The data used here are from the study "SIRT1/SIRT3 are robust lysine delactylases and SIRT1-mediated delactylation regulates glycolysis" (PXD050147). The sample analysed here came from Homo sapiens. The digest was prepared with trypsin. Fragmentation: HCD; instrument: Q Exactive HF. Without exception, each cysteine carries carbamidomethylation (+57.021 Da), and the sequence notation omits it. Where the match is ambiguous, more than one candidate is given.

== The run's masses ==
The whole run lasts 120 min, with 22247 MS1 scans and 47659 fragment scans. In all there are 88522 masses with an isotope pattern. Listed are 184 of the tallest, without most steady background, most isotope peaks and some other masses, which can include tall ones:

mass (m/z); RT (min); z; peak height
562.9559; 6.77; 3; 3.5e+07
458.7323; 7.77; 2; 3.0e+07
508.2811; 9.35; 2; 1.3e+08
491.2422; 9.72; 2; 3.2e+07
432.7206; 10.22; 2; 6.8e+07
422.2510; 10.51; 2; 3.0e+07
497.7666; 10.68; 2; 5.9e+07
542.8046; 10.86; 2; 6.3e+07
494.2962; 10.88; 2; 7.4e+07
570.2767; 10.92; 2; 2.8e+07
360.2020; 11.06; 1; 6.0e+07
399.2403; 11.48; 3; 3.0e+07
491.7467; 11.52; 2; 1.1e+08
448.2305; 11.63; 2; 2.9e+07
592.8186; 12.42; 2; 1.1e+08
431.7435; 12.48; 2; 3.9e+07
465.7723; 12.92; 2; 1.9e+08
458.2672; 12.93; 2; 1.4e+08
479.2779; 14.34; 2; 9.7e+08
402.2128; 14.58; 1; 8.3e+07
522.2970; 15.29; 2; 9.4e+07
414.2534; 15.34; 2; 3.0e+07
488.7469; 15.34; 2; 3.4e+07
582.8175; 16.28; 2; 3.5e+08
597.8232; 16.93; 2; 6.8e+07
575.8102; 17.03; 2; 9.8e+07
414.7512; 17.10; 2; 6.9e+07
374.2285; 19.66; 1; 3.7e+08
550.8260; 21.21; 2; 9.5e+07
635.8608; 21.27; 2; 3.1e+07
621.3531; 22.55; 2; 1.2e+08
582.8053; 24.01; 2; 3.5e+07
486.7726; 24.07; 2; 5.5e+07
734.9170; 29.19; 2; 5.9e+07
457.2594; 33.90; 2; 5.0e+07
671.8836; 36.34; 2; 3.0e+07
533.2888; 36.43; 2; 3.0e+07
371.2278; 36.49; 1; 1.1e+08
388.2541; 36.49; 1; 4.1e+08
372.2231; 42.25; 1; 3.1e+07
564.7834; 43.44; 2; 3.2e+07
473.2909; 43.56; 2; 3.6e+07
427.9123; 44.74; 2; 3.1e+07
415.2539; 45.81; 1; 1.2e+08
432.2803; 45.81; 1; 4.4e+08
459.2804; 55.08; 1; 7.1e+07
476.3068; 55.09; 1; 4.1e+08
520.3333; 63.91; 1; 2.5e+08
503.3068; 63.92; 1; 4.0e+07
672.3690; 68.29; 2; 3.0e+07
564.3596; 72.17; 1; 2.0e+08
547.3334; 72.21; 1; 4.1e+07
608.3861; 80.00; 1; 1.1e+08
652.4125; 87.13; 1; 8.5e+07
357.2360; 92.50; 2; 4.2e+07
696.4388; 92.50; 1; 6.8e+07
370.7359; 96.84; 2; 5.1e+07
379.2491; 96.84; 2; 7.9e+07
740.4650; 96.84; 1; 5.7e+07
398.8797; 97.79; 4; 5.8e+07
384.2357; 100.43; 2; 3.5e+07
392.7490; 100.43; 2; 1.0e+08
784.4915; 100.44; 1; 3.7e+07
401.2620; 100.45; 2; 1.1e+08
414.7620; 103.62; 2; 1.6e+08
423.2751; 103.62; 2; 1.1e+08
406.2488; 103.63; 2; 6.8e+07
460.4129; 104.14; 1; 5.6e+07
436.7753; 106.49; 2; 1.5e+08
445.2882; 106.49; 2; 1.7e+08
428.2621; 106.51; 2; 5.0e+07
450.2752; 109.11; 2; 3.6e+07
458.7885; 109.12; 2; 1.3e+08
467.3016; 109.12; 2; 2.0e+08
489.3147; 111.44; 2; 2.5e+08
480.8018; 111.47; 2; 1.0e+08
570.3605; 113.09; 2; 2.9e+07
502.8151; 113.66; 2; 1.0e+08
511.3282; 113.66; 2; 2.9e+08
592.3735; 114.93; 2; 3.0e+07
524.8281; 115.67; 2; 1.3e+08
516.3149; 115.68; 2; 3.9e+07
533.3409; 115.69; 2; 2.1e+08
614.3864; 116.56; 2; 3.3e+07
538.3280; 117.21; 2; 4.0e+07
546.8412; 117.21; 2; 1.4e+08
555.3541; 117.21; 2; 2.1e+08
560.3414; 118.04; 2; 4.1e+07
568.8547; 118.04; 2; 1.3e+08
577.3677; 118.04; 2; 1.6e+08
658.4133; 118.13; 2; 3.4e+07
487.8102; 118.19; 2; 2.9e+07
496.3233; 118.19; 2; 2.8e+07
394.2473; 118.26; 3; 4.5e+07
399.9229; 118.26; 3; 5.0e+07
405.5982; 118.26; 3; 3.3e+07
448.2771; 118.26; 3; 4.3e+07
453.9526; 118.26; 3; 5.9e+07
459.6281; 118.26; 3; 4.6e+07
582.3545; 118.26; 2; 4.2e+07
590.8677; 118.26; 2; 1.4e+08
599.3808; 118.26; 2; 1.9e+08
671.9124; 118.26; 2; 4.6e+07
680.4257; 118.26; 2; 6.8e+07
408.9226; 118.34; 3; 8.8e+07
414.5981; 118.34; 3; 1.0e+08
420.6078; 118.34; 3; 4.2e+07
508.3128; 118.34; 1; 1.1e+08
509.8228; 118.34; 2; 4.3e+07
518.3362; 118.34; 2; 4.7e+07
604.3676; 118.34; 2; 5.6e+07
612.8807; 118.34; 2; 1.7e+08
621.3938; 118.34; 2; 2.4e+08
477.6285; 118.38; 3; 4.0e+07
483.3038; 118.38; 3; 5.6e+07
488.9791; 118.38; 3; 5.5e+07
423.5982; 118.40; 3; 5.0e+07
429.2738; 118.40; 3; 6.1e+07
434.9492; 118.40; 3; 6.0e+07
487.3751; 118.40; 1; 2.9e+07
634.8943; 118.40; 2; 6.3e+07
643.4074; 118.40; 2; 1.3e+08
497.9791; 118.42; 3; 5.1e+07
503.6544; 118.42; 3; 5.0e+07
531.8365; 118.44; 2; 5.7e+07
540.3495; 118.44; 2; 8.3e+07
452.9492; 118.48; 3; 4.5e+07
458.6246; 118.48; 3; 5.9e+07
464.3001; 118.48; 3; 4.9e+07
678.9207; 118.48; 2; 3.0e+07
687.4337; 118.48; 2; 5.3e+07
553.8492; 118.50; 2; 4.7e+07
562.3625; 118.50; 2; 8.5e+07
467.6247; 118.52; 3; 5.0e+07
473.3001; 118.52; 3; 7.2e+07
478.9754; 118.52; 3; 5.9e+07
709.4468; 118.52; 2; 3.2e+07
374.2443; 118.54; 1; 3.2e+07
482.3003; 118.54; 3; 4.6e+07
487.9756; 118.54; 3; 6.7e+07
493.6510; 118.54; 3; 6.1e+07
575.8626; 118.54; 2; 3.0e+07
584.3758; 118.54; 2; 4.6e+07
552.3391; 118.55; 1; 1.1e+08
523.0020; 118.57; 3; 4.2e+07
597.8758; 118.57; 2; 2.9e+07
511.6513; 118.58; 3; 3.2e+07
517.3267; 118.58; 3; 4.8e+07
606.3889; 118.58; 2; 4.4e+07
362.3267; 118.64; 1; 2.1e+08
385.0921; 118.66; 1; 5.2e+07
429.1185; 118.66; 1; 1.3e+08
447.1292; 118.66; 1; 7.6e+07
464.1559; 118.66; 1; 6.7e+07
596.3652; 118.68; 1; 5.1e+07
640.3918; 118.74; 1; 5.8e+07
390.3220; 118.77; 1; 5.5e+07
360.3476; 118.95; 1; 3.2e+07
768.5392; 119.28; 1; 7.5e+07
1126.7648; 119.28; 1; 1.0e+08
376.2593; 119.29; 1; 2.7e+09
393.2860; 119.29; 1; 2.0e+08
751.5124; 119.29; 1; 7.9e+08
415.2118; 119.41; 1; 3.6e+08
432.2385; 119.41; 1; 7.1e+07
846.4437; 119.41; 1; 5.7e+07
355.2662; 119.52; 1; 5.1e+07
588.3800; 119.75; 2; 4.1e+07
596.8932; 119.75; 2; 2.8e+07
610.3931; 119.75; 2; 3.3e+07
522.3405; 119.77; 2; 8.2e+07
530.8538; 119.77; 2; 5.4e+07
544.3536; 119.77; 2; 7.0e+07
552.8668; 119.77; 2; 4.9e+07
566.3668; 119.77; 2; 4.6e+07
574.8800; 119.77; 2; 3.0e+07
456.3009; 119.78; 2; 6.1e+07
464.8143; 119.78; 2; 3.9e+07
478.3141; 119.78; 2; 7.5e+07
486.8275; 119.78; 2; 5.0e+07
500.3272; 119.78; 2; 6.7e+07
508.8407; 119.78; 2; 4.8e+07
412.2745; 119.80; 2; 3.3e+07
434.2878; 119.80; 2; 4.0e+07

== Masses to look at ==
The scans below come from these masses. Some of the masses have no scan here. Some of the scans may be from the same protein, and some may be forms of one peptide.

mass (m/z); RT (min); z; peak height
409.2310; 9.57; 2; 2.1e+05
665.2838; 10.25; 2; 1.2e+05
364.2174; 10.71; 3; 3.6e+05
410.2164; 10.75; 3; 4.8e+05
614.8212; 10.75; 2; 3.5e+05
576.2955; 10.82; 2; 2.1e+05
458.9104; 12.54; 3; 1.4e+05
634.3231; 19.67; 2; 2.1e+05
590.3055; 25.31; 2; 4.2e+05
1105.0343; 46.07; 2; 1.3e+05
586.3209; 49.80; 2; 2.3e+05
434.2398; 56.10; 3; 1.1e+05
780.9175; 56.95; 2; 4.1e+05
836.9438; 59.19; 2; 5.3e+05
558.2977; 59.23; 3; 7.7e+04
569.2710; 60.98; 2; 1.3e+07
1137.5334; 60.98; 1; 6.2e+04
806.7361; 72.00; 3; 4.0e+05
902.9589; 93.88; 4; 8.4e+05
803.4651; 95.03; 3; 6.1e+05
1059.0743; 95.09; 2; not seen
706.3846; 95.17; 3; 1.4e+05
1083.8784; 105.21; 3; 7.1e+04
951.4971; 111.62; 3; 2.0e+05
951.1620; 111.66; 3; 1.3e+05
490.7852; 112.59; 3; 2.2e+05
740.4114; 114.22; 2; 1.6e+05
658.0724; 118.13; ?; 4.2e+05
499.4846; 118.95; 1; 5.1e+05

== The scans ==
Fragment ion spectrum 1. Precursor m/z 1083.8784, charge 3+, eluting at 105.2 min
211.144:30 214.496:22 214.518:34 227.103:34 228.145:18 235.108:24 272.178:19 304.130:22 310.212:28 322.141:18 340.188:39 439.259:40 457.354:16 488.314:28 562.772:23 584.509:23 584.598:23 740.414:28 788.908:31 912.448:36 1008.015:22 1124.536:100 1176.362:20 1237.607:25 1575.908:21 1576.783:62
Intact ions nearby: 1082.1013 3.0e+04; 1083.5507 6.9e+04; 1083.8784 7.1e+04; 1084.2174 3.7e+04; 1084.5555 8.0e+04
Assignments: y3 = 488.314, y5 = 740.414, y7 = 912.448, y9 = 1124.536, y9++ = 562.772, y10 = 1237.607, y13 = 1576.783, y13++ = 788.908, y17++ = 1008.015, b2 = 235.108, b3 = 322.141, b3-H2O = 304.130, internal-PI = 211.144, internal-EP = 227.103, internal-IVP = 310.212, internal-PEI = 340.188, internal-PIVE = 439.259
Peptide candidates:
* YASICQQN[+0.9840]GIVPIVEPEILPDGDHDLK[+72.0211]R, doubtful

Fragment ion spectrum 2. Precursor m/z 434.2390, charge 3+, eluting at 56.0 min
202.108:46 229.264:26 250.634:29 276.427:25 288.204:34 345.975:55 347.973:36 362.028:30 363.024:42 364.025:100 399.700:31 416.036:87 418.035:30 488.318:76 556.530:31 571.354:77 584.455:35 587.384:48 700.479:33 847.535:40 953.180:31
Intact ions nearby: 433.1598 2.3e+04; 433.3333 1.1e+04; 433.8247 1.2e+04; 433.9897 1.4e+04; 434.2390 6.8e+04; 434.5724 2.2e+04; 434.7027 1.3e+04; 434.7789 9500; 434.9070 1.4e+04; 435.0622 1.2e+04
Assignments: y2 = 288.204, y3 = 488.318, y4 = 587.384, y5 = 700.479, y6 = 847.535
Peptide candidates:
* SNDHFIVK[+72.0211]IR, fairly confident

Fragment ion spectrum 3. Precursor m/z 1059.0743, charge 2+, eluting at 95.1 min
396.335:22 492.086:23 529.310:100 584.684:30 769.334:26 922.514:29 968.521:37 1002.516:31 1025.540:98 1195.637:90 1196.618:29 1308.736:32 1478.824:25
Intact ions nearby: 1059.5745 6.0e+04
Assignments: y4 = 529.310, y9 = 968.521, y10 = 1025.540, y12 = 1195.637, y13 = 1308.736, y15 = 1478.824, y21++ = 1002.516, b10 = 922.514
Peptide candidates:
* LPGEGNAGLLGLGPEAAAPGK[+72.0211]R, tentative

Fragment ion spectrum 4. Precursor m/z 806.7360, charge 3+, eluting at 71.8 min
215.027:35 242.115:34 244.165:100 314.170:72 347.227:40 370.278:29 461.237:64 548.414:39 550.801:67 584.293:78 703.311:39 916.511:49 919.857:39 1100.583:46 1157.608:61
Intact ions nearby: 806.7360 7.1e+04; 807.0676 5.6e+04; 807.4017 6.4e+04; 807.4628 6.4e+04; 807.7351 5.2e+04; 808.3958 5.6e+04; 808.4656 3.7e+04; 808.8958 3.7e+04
Assignments: y2 = 244.165, y9 = 916.511, y11 = 1100.583, y11++ = 550.801, y12 = 1157.608, b10 = 703.311, internal-GPS = 242.115
Peptide candidates:
* ASGSGGGSAALGPSGFGPSGGSGTK[+72.0211]LPK, tentative

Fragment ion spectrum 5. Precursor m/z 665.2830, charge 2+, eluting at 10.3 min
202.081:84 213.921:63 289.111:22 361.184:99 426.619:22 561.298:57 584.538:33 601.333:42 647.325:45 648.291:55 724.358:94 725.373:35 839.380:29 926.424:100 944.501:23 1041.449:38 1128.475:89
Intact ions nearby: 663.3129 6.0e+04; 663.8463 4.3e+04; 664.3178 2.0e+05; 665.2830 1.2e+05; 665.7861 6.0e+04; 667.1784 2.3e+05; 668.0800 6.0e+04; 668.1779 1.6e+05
Assignments: y3 = 361.184, y4 = 561.298, y5 = 724.358, y6 = 839.380, y7 = 926.424, y8 = 1041.449, y9 = 1128.475, b2 = 202.081, b3 = 289.111
Peptide candidates:
* SNSDSDYK[+72.0211]GER, fairly confident

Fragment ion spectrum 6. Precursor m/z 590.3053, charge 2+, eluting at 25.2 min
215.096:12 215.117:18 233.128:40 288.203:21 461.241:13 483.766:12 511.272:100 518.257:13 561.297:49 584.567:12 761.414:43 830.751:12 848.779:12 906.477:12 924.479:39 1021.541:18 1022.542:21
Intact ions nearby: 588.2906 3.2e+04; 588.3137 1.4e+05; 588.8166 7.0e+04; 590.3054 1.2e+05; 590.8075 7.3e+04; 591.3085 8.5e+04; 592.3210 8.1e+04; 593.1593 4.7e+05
Assignments: y2 = 288.203, y5 = 561.297, y6 = 761.414, y7 = 924.479, y8 = 1021.541, y8++ = 511.272, y7-H2O = 906.477, internal-PYK[+72.0211] = 461.241, internal-PYK[+72.0211]G = 518.257, y8 isotope = 1022.542
Peptide candidates:
* SAPYK[+72.0211]GSEIR, fairly confident

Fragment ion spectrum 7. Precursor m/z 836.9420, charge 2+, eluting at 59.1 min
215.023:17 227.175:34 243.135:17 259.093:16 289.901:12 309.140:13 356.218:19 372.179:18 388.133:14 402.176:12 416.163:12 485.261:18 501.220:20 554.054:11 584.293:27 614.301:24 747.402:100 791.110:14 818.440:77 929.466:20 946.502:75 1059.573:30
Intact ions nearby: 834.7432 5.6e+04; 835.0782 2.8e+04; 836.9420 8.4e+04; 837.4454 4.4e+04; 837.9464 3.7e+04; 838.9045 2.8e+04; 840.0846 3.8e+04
Assignments: y6 = 747.402, y7 = 818.440, y8 = 946.502, y9 = 1059.573, b2 = 227.175, b3 = 356.218, b4 = 485.261, b5 = 614.301, y8-NH3 = 929.466, internal-LE = 243.135, internal-EE = 259.093, internal-LEE = 372.179, internal-EEE = 388.133, internal-LEEE = 501.220
Peptide candidates:
* LLEEEIQAPTSSK[+72.0211]R, fairly confident

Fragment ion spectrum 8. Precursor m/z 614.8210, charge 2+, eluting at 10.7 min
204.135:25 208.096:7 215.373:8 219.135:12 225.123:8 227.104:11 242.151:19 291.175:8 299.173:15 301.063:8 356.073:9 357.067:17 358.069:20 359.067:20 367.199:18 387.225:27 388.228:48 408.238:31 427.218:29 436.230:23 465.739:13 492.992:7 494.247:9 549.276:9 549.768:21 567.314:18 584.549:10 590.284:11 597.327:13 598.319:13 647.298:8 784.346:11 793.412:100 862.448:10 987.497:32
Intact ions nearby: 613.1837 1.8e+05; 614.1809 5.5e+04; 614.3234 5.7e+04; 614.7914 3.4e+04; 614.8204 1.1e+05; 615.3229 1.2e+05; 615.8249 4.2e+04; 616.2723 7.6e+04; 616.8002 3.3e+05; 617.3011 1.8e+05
Assignments: y2 = 204.135, y3 = 367.199, y4 = 567.314, y6 = 793.412, y7++ = 465.739, y8 = 987.497, y8++ = 494.247, b2 = 242.151, b3 = 299.173, b4 = 436.230, b7 = 862.448, y9-H2O++ = 549.276, y9-NH3++ = 549.768, b2-NH3 = 225.123, a4 = 408.238, internal-PE = 227.104, internal-PEK[+72.0211] = 427.218, internal-PEK[+72.0211]Y = 590.284
Peptide candidates:
* LQGHPEK[+72.0211]YGK, fairly confident

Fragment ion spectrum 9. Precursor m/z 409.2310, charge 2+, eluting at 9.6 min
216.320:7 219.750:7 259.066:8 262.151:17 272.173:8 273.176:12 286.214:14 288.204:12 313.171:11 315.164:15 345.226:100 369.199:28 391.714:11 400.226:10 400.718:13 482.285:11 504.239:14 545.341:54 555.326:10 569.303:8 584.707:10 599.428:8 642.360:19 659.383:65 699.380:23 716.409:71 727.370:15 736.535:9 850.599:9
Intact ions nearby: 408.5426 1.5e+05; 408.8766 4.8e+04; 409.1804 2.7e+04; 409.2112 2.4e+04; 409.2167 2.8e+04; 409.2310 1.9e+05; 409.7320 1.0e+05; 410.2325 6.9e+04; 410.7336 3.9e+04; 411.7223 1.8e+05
Assignments: y2 = 288.204, y3 = 345.226, y4 = 545.341, y4++ = 273.176, y5 = 659.383, y6 = 716.409, y5-NH3 = 642.360, y6-NH3 = 699.380, b6-H2O++ = 313.171, precursor-H2O++ = 400.226, precursor-NH3++ = 400.718
Peptide candidates:
* TGNK[+72.0211]GLR, fairly confident

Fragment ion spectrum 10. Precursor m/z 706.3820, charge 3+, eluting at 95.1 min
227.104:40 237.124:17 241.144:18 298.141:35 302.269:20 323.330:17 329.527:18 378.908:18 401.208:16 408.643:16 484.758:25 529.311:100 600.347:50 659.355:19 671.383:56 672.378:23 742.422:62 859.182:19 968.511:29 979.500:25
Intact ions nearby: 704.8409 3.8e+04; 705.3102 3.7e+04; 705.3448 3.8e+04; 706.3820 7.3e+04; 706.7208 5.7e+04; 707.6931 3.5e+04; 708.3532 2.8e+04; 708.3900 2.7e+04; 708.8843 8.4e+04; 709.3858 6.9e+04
Assignments: y4 = 529.311, y5 = 600.347, y6 = 671.383, y7 = 742.422, y9 = 968.511, y9++ = 484.758, internal-PE = 227.104, internal-PEA = 298.141
Peptide candidates:
* LPGEGNAGLLGLGPEAAAPGK[+72.0211]R, tentative

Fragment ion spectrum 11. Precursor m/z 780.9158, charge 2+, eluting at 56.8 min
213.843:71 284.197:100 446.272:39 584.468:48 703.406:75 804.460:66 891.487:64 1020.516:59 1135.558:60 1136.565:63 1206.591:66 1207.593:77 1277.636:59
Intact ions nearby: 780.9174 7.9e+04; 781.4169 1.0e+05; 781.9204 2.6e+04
Assignments: y3 = 446.272, y6 = 703.406, y7 = 804.460, y8 = 891.487, y9 = 1020.516, y10 = 1135.558, y11 = 1206.591, y12 = 1277.636, b3 = 284.197, y10 isotope = 1136.565, y11 isotope = 1207.593
Peptide candidates:
* GILAADESTGSIAK[+72.0211]R, fairly confident

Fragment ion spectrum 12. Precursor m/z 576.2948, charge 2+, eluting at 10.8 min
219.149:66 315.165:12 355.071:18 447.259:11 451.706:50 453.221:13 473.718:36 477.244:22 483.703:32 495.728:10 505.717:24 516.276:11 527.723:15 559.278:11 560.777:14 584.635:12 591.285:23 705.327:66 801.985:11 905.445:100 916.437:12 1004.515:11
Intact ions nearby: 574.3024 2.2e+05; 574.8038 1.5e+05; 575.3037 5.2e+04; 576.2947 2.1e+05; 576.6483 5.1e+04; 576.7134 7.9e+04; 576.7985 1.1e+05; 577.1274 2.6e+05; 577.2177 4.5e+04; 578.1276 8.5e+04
Assignments: y4 = 477.244, y5 = 591.285, y6 = 705.327, y7 = 905.445, y7++ = 453.221, y8 = 1004.515, b3 = 447.259, a2 = 219.149, internal-K[+72.0211]N = 315.165
Peptide candidates:
* FVK[+72.0211]NNSSQR, fairly confident

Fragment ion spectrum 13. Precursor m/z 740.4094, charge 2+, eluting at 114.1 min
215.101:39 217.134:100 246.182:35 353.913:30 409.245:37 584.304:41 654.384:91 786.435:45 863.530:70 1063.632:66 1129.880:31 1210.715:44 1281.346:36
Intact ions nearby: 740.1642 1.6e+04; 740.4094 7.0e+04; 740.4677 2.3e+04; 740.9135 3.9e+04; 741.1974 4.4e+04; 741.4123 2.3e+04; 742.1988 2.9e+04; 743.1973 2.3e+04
Assignments: y2 = 246.182, y3 = 409.245, y7 = 863.530, y8 = 1063.632, y9 = 1210.715, y10++ = 654.384
Peptide candidates:
* GDPFK[+72.0211]DIILYVK, leaning

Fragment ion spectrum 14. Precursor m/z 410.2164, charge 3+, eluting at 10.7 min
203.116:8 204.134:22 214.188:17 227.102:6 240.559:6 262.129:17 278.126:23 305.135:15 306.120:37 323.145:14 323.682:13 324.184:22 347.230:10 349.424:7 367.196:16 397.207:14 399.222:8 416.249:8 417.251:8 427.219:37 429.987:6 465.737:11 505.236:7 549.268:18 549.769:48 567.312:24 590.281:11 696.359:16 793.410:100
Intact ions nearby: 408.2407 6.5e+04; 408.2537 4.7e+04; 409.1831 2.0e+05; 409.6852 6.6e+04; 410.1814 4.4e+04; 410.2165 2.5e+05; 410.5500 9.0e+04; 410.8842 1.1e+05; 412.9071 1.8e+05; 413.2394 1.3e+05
Same neutral mass as scan 8, in a different charge state and at about the same time. Recurring here: that scan's y2, y3, y4, y6 and y7++.
Assignments: y2 = 204.134, y3 = 367.196, y4 = 567.312, y5 = 696.359, y6 = 793.410, y6++ = 397.207, y7++ = 465.737, y9-H2O++ = 549.268, y9-NH3++ = 549.769, internal-PE = 227.102, internal-QGH = 323.145, internal-PEK[+72.0211] = 427.219, internal-PEK[+72.0211]Y = 590.281
Peptide candidates:
* LQGHPEK[+72.0211]YGK, fairly confident

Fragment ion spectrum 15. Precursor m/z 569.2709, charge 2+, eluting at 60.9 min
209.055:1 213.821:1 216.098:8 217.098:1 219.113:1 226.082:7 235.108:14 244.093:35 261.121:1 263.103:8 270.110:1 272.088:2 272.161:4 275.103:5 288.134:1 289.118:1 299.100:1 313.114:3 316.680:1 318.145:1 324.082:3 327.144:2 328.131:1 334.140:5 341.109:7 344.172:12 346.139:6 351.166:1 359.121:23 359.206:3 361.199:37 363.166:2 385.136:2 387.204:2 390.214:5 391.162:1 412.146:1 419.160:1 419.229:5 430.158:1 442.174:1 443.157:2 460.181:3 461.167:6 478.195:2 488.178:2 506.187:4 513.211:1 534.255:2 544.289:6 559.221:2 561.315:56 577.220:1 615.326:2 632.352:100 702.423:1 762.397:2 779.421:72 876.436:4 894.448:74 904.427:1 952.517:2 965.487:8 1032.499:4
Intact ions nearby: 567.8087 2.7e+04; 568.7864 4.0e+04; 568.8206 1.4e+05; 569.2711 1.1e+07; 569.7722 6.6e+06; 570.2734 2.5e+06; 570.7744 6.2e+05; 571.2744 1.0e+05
Assignments: y2 = 361.199, y3 = 561.315, y4 = 632.352, y4++ = 316.680, y5 = 779.421, y5++ = 390.214, y6 = 894.448, y7 = 965.487, b3 = 244.093, b4 = 359.121, b5 = 506.187, b6 = 577.220, y2-NH3 = 344.172, y3-NH3 = 544.289, y4-NH3 = 615.326, y5-NH3 = 762.397, y6-H2O = 876.436, b3-H2O = 226.082, b4-H2O = 341.109, b5-H2O = 488.178, b6-H2O = 559.221, a3 = 216.098, a5 = 478.195, internal-FA = 219.113, internal-DF-CO = 235.108, internal-DF = 263.103, internal-AK[+72.0211] = 272.161, internal-ADF = 334.140, internal-K[+72.0211]W-CO = 359.206, internal-K[+72.0211]W = 387.204, internal-GADF = 391.162, internal-FAK[+72.0211] = 419.229, internal-DFAK[+72.0211] = 534.255
Peptide candidates:
* DGADFAK[+72.0211]WR, fairly confident

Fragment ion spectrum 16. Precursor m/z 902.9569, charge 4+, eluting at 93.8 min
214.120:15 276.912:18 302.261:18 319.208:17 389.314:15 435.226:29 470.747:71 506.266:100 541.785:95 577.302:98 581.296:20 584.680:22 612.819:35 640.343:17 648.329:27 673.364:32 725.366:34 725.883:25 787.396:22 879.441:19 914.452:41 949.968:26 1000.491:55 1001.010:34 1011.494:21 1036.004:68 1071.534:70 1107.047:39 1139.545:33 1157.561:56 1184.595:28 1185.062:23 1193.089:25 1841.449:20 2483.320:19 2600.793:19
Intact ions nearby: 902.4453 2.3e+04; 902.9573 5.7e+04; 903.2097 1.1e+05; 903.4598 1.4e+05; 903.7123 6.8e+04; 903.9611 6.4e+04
Assignments: y5 = 673.364, y6 = 787.396, y9 = 1139.545, y11++ = 648.329, y17++ = 914.452, y18++ = 949.968, y19++ = 1000.491, y20++ = 1036.004, y21++ = 1071.534, y22++ = 1107.047, y23++ = 1157.561, y24++ = 1193.089, b6 = 640.343, y24-NH3++ = 1184.595, internal-AAA = 214.120
Peptide candidates:
* LAQQQASAAAAAAAATAAATAATTTSAGVSHQNPSK[+72.0211]NR, doubtful

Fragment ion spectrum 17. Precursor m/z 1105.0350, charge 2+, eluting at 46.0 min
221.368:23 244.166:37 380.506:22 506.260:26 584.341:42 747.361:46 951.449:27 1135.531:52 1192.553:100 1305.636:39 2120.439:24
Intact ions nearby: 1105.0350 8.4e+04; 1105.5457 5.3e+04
Assignments: y6 = 506.260, y9 = 747.361, y11 = 951.449, y13 = 1135.531, y14 = 1192.553, y15 = 1305.636, a2 = 244.166
Peptide candidates:
* K[+72.0211]ASGSGGGSAALGPSGFGPSGGSGTK with an M+1 precursor, tentative

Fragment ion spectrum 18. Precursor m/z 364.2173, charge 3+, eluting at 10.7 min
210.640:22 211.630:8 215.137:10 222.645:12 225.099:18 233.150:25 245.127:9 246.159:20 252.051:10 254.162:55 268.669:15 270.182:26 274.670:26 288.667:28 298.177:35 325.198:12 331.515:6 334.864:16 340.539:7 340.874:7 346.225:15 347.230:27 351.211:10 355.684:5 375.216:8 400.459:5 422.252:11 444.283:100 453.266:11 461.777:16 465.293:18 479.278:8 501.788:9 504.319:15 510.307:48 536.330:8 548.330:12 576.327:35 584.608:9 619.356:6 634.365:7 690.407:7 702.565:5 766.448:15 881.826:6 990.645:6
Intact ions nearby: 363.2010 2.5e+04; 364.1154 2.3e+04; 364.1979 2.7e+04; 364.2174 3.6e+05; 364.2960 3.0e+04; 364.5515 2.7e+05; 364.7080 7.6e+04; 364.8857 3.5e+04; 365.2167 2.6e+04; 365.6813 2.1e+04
Assignments: y2 = 347.230, y3 = 444.283, y3++ = 222.645, y6 = 766.448, y7++ = 461.777, y8++ = 510.307, y8+++ = 340.539, b3 = 325.198, b4 = 422.252, b4++ = 211.630, y6-NH3++ = 375.216, y7-NH3++ = 453.266, y8-NH3++ = 501.788, internal-PRPPQ = 576.327, y8+++ isotope = 340.874
Peptide candidates:
* APRPPQPK[+72.0211]K, tentative
* APRPPQPKK[+72.0211], doubtful
The fragments leave the site open.

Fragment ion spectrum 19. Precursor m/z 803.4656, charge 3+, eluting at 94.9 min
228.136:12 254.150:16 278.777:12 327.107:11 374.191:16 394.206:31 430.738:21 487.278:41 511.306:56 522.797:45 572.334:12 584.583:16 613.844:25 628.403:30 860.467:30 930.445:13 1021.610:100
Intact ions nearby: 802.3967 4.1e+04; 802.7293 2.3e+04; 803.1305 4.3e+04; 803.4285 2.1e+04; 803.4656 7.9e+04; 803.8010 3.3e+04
Assignments: y5 = 628.403, y9 = 1021.610, y9++ = 511.306, b8++ = 374.191, b9 = 860.467, b9++ = 430.738, b10++ = 487.278, b11++ = 522.797, b12++ = 572.334, b13-H2O++ = 613.844
Peptide candidates:
* SLHSAGPPLLAVTAAPPAQPLAKK[+72.0211] with an M+1 precursor, doubtful
* SLHSAGPPLLAVTAAPPAQPLAK[+72.0211]K with an M+1 precursor, doubtful
The fragments leave the site open.

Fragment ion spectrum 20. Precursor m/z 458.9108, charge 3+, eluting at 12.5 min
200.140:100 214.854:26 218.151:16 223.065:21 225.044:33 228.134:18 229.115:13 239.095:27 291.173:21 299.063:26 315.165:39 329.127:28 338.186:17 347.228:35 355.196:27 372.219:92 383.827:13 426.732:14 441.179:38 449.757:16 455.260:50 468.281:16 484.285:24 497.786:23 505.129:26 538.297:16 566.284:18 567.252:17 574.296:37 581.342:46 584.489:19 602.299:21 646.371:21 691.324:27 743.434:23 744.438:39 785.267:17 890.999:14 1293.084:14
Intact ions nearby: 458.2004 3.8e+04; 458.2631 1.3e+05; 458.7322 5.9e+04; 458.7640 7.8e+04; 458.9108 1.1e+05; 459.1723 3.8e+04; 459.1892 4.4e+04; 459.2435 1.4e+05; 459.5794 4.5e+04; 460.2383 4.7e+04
Assignments: y2 = 347.228, y3 = 484.285, y4 = 581.342, y4++ = 291.173, y9++ = 574.296, b2 = 228.134, b3 = 315.165, a2 = 200.140
Peptide candidates:
* NISDLNHPHK[+72.0211]K, fairly confident

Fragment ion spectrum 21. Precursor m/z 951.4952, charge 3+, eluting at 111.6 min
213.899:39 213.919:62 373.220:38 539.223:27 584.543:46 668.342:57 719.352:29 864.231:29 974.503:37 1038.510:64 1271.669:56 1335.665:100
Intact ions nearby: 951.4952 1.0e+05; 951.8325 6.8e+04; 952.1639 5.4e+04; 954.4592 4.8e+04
Assignments: y3 = 373.220, y8 = 1038.510, y11 = 1335.665, y11++ = 668.342, y8-CH4SO = 974.503, y11-CH4SO = 1271.669
Peptide candidates:
* LLDFGSLSNLQVTQPTVGM[+15.9949]NFK[+72.0211]TPR with an M+1 precursor, doubtful

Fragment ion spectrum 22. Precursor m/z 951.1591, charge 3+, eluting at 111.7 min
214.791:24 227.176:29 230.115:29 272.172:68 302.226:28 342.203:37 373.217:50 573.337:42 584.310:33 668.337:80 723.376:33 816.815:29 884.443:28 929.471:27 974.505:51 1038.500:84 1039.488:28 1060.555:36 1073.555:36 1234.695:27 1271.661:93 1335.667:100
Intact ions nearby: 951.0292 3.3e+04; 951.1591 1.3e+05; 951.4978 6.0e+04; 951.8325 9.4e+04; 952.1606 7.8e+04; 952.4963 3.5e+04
Assignments: y2 = 272.172, y3 = 373.217, y4 = 573.337, y8 = 1038.500, y11 = 1335.667, y11++ = 668.337, b2 = 227.176, b3 = 342.203, b10 = 1060.555, y8-CH4SO = 974.505, y11-CH4SO = 1271.661, y12-H2O++ = 723.376, b9-H2O = 929.471
Peptide candidates:
* LLDFGSLSNLQVTQPTVGM[+15.9949]NFK[+72.0211]TPR, tentative

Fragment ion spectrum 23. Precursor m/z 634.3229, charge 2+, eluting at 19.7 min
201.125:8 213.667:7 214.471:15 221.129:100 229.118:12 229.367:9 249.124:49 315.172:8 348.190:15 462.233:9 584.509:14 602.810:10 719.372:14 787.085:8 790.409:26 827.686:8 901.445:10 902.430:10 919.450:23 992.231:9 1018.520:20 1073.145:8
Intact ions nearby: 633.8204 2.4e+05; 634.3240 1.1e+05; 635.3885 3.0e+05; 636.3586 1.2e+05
Assignments: y4 = 462.233, y6 = 719.372, y7 = 790.409, y9 = 1018.520, b2 = 249.124, b3 = 348.190, b8 = 919.450, b8-H2O = 901.445, b8-NH3 = 902.430, a2 = 221.129, internal-VE-CO = 201.125, internal-VE = 229.118
Peptide candidates:
* TFVEAGK[+72.0211]NNSK with an M+1 precursor, fairly confident

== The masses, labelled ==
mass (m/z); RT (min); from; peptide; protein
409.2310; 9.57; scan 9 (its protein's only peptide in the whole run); TGNK[+72.0211]GLR; KIF22 (rests on one peptide)
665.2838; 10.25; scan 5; SNSDSDYK[+72.0211]GER; CASP8AP2
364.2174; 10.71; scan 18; APRPPQPK[+72.0211]K (uncertain); BRD2, if the peptide is right
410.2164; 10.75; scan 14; LQGHPEK[+72.0211]YGK; CASP8AP2
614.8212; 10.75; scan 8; LQGHPEK[+72.0211]YGK; CASP8AP2
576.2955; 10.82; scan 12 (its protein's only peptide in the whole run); FVK[+72.0211]NNSSQR; RNF111 (rests on one peptide)
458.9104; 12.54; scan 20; NISDLNHPHK[+72.0211]K; CASP8AP2
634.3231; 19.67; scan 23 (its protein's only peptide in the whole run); TFVEAGK[+72.0211]NNSK with an M+1 precursor; BCCIP (rests on one peptide)
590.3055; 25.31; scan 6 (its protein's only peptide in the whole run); SAPYK[+72.0211]GSEIR; CCNL2 (rests on one peptide)
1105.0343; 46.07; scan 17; K[+72.0211]ASGSGGGSAALGPSGFGPSGGSGTK with an M+1 precursor (only a guess); BRD2, if the peptide is right
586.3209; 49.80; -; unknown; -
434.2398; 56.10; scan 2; SNDHFIVK[+72.0211]IR; CASP8AP2
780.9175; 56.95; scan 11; GILAADESTGSIAK[+72.0211]R; ALDOA
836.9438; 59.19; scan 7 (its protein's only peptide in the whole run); LLEEEIQAPTSSK[+72.0211]R; PAF1 (rests on one peptide)
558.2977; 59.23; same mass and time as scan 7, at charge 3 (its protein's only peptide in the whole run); LLEEEIQAPTSSK[+72.0211]R; PAF1 (rests on one peptide)
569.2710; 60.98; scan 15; DGADFAK[+72.0211]WR; ALDOA (or a close relative)
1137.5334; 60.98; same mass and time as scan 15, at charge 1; DGADFAK[+72.0211]WR; ALDOA (or a close relative)
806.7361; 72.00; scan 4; ASGSGGGSAALGPSGFGPSGGSGTK[+72.0211]LPK (only a guess); BRD2, if the peptide is right
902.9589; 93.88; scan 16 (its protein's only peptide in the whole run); LAQQQASAAAAAAAATAAATAATTTSAGVSHQNPSK[+72.0211]NR (only a guess); TBL1X, if the peptide is right (rests on one peptide)
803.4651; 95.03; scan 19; SLHSAGPPLLAVTAAPPAQPLAKK[+72.0211] with an M+1 precursor (only a guess); BRD2, if the peptide is right
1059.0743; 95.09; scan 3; LPGEGNAGLLGLGPEAAAPGK[+72.0211]R (only a guess); BRD2, if the peptide is right
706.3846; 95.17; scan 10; LPGEGNAGLLGLGPEAAAPGK[+72.0211]R (only a guess); BRD2, if the peptide is right
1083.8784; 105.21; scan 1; YASICQQN[+0.9840]GIVPIVEPEILPDGDHDLK[+72.0211]R (only a guess); ALDOA (or a close relative), if the peptide is right
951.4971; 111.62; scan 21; LLDFGSLSNLQVTQPTVGM[+15.9949]NFK[+72.0211]TPR with an M+1 precursor (only a guess); RPS17, if the peptide is right
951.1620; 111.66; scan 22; LLDFGSLSNLQVTQPTVGM[+15.9949]NFK[+72.0211]TPR (only a guess); RPS17, if the peptide is right
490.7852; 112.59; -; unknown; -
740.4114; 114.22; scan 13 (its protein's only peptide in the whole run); GDPFK[+72.0211]DIILYVK (uncertain); BZW1, if the peptide is right (rests on one peptide)
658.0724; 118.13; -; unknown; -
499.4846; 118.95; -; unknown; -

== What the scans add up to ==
- Scans 2, 5, 8, 14 and 20: 4 peptides of CASP8-associated protein 2 (CASP8AP2, Q9UKL3). These scans cover residues 284-293, 307-317, 1537-1546 and 1838-1848 of its 1982 residues.
- Scans 11 and 15: 2 peptides of Fructose-bisphosphate aldolase A (ALDOA, P04075). These scans cover residues 29-43 and 141-149 of its 364 residues. 1 of the peptides could also come from a close relative. Scan 1 may belong here too.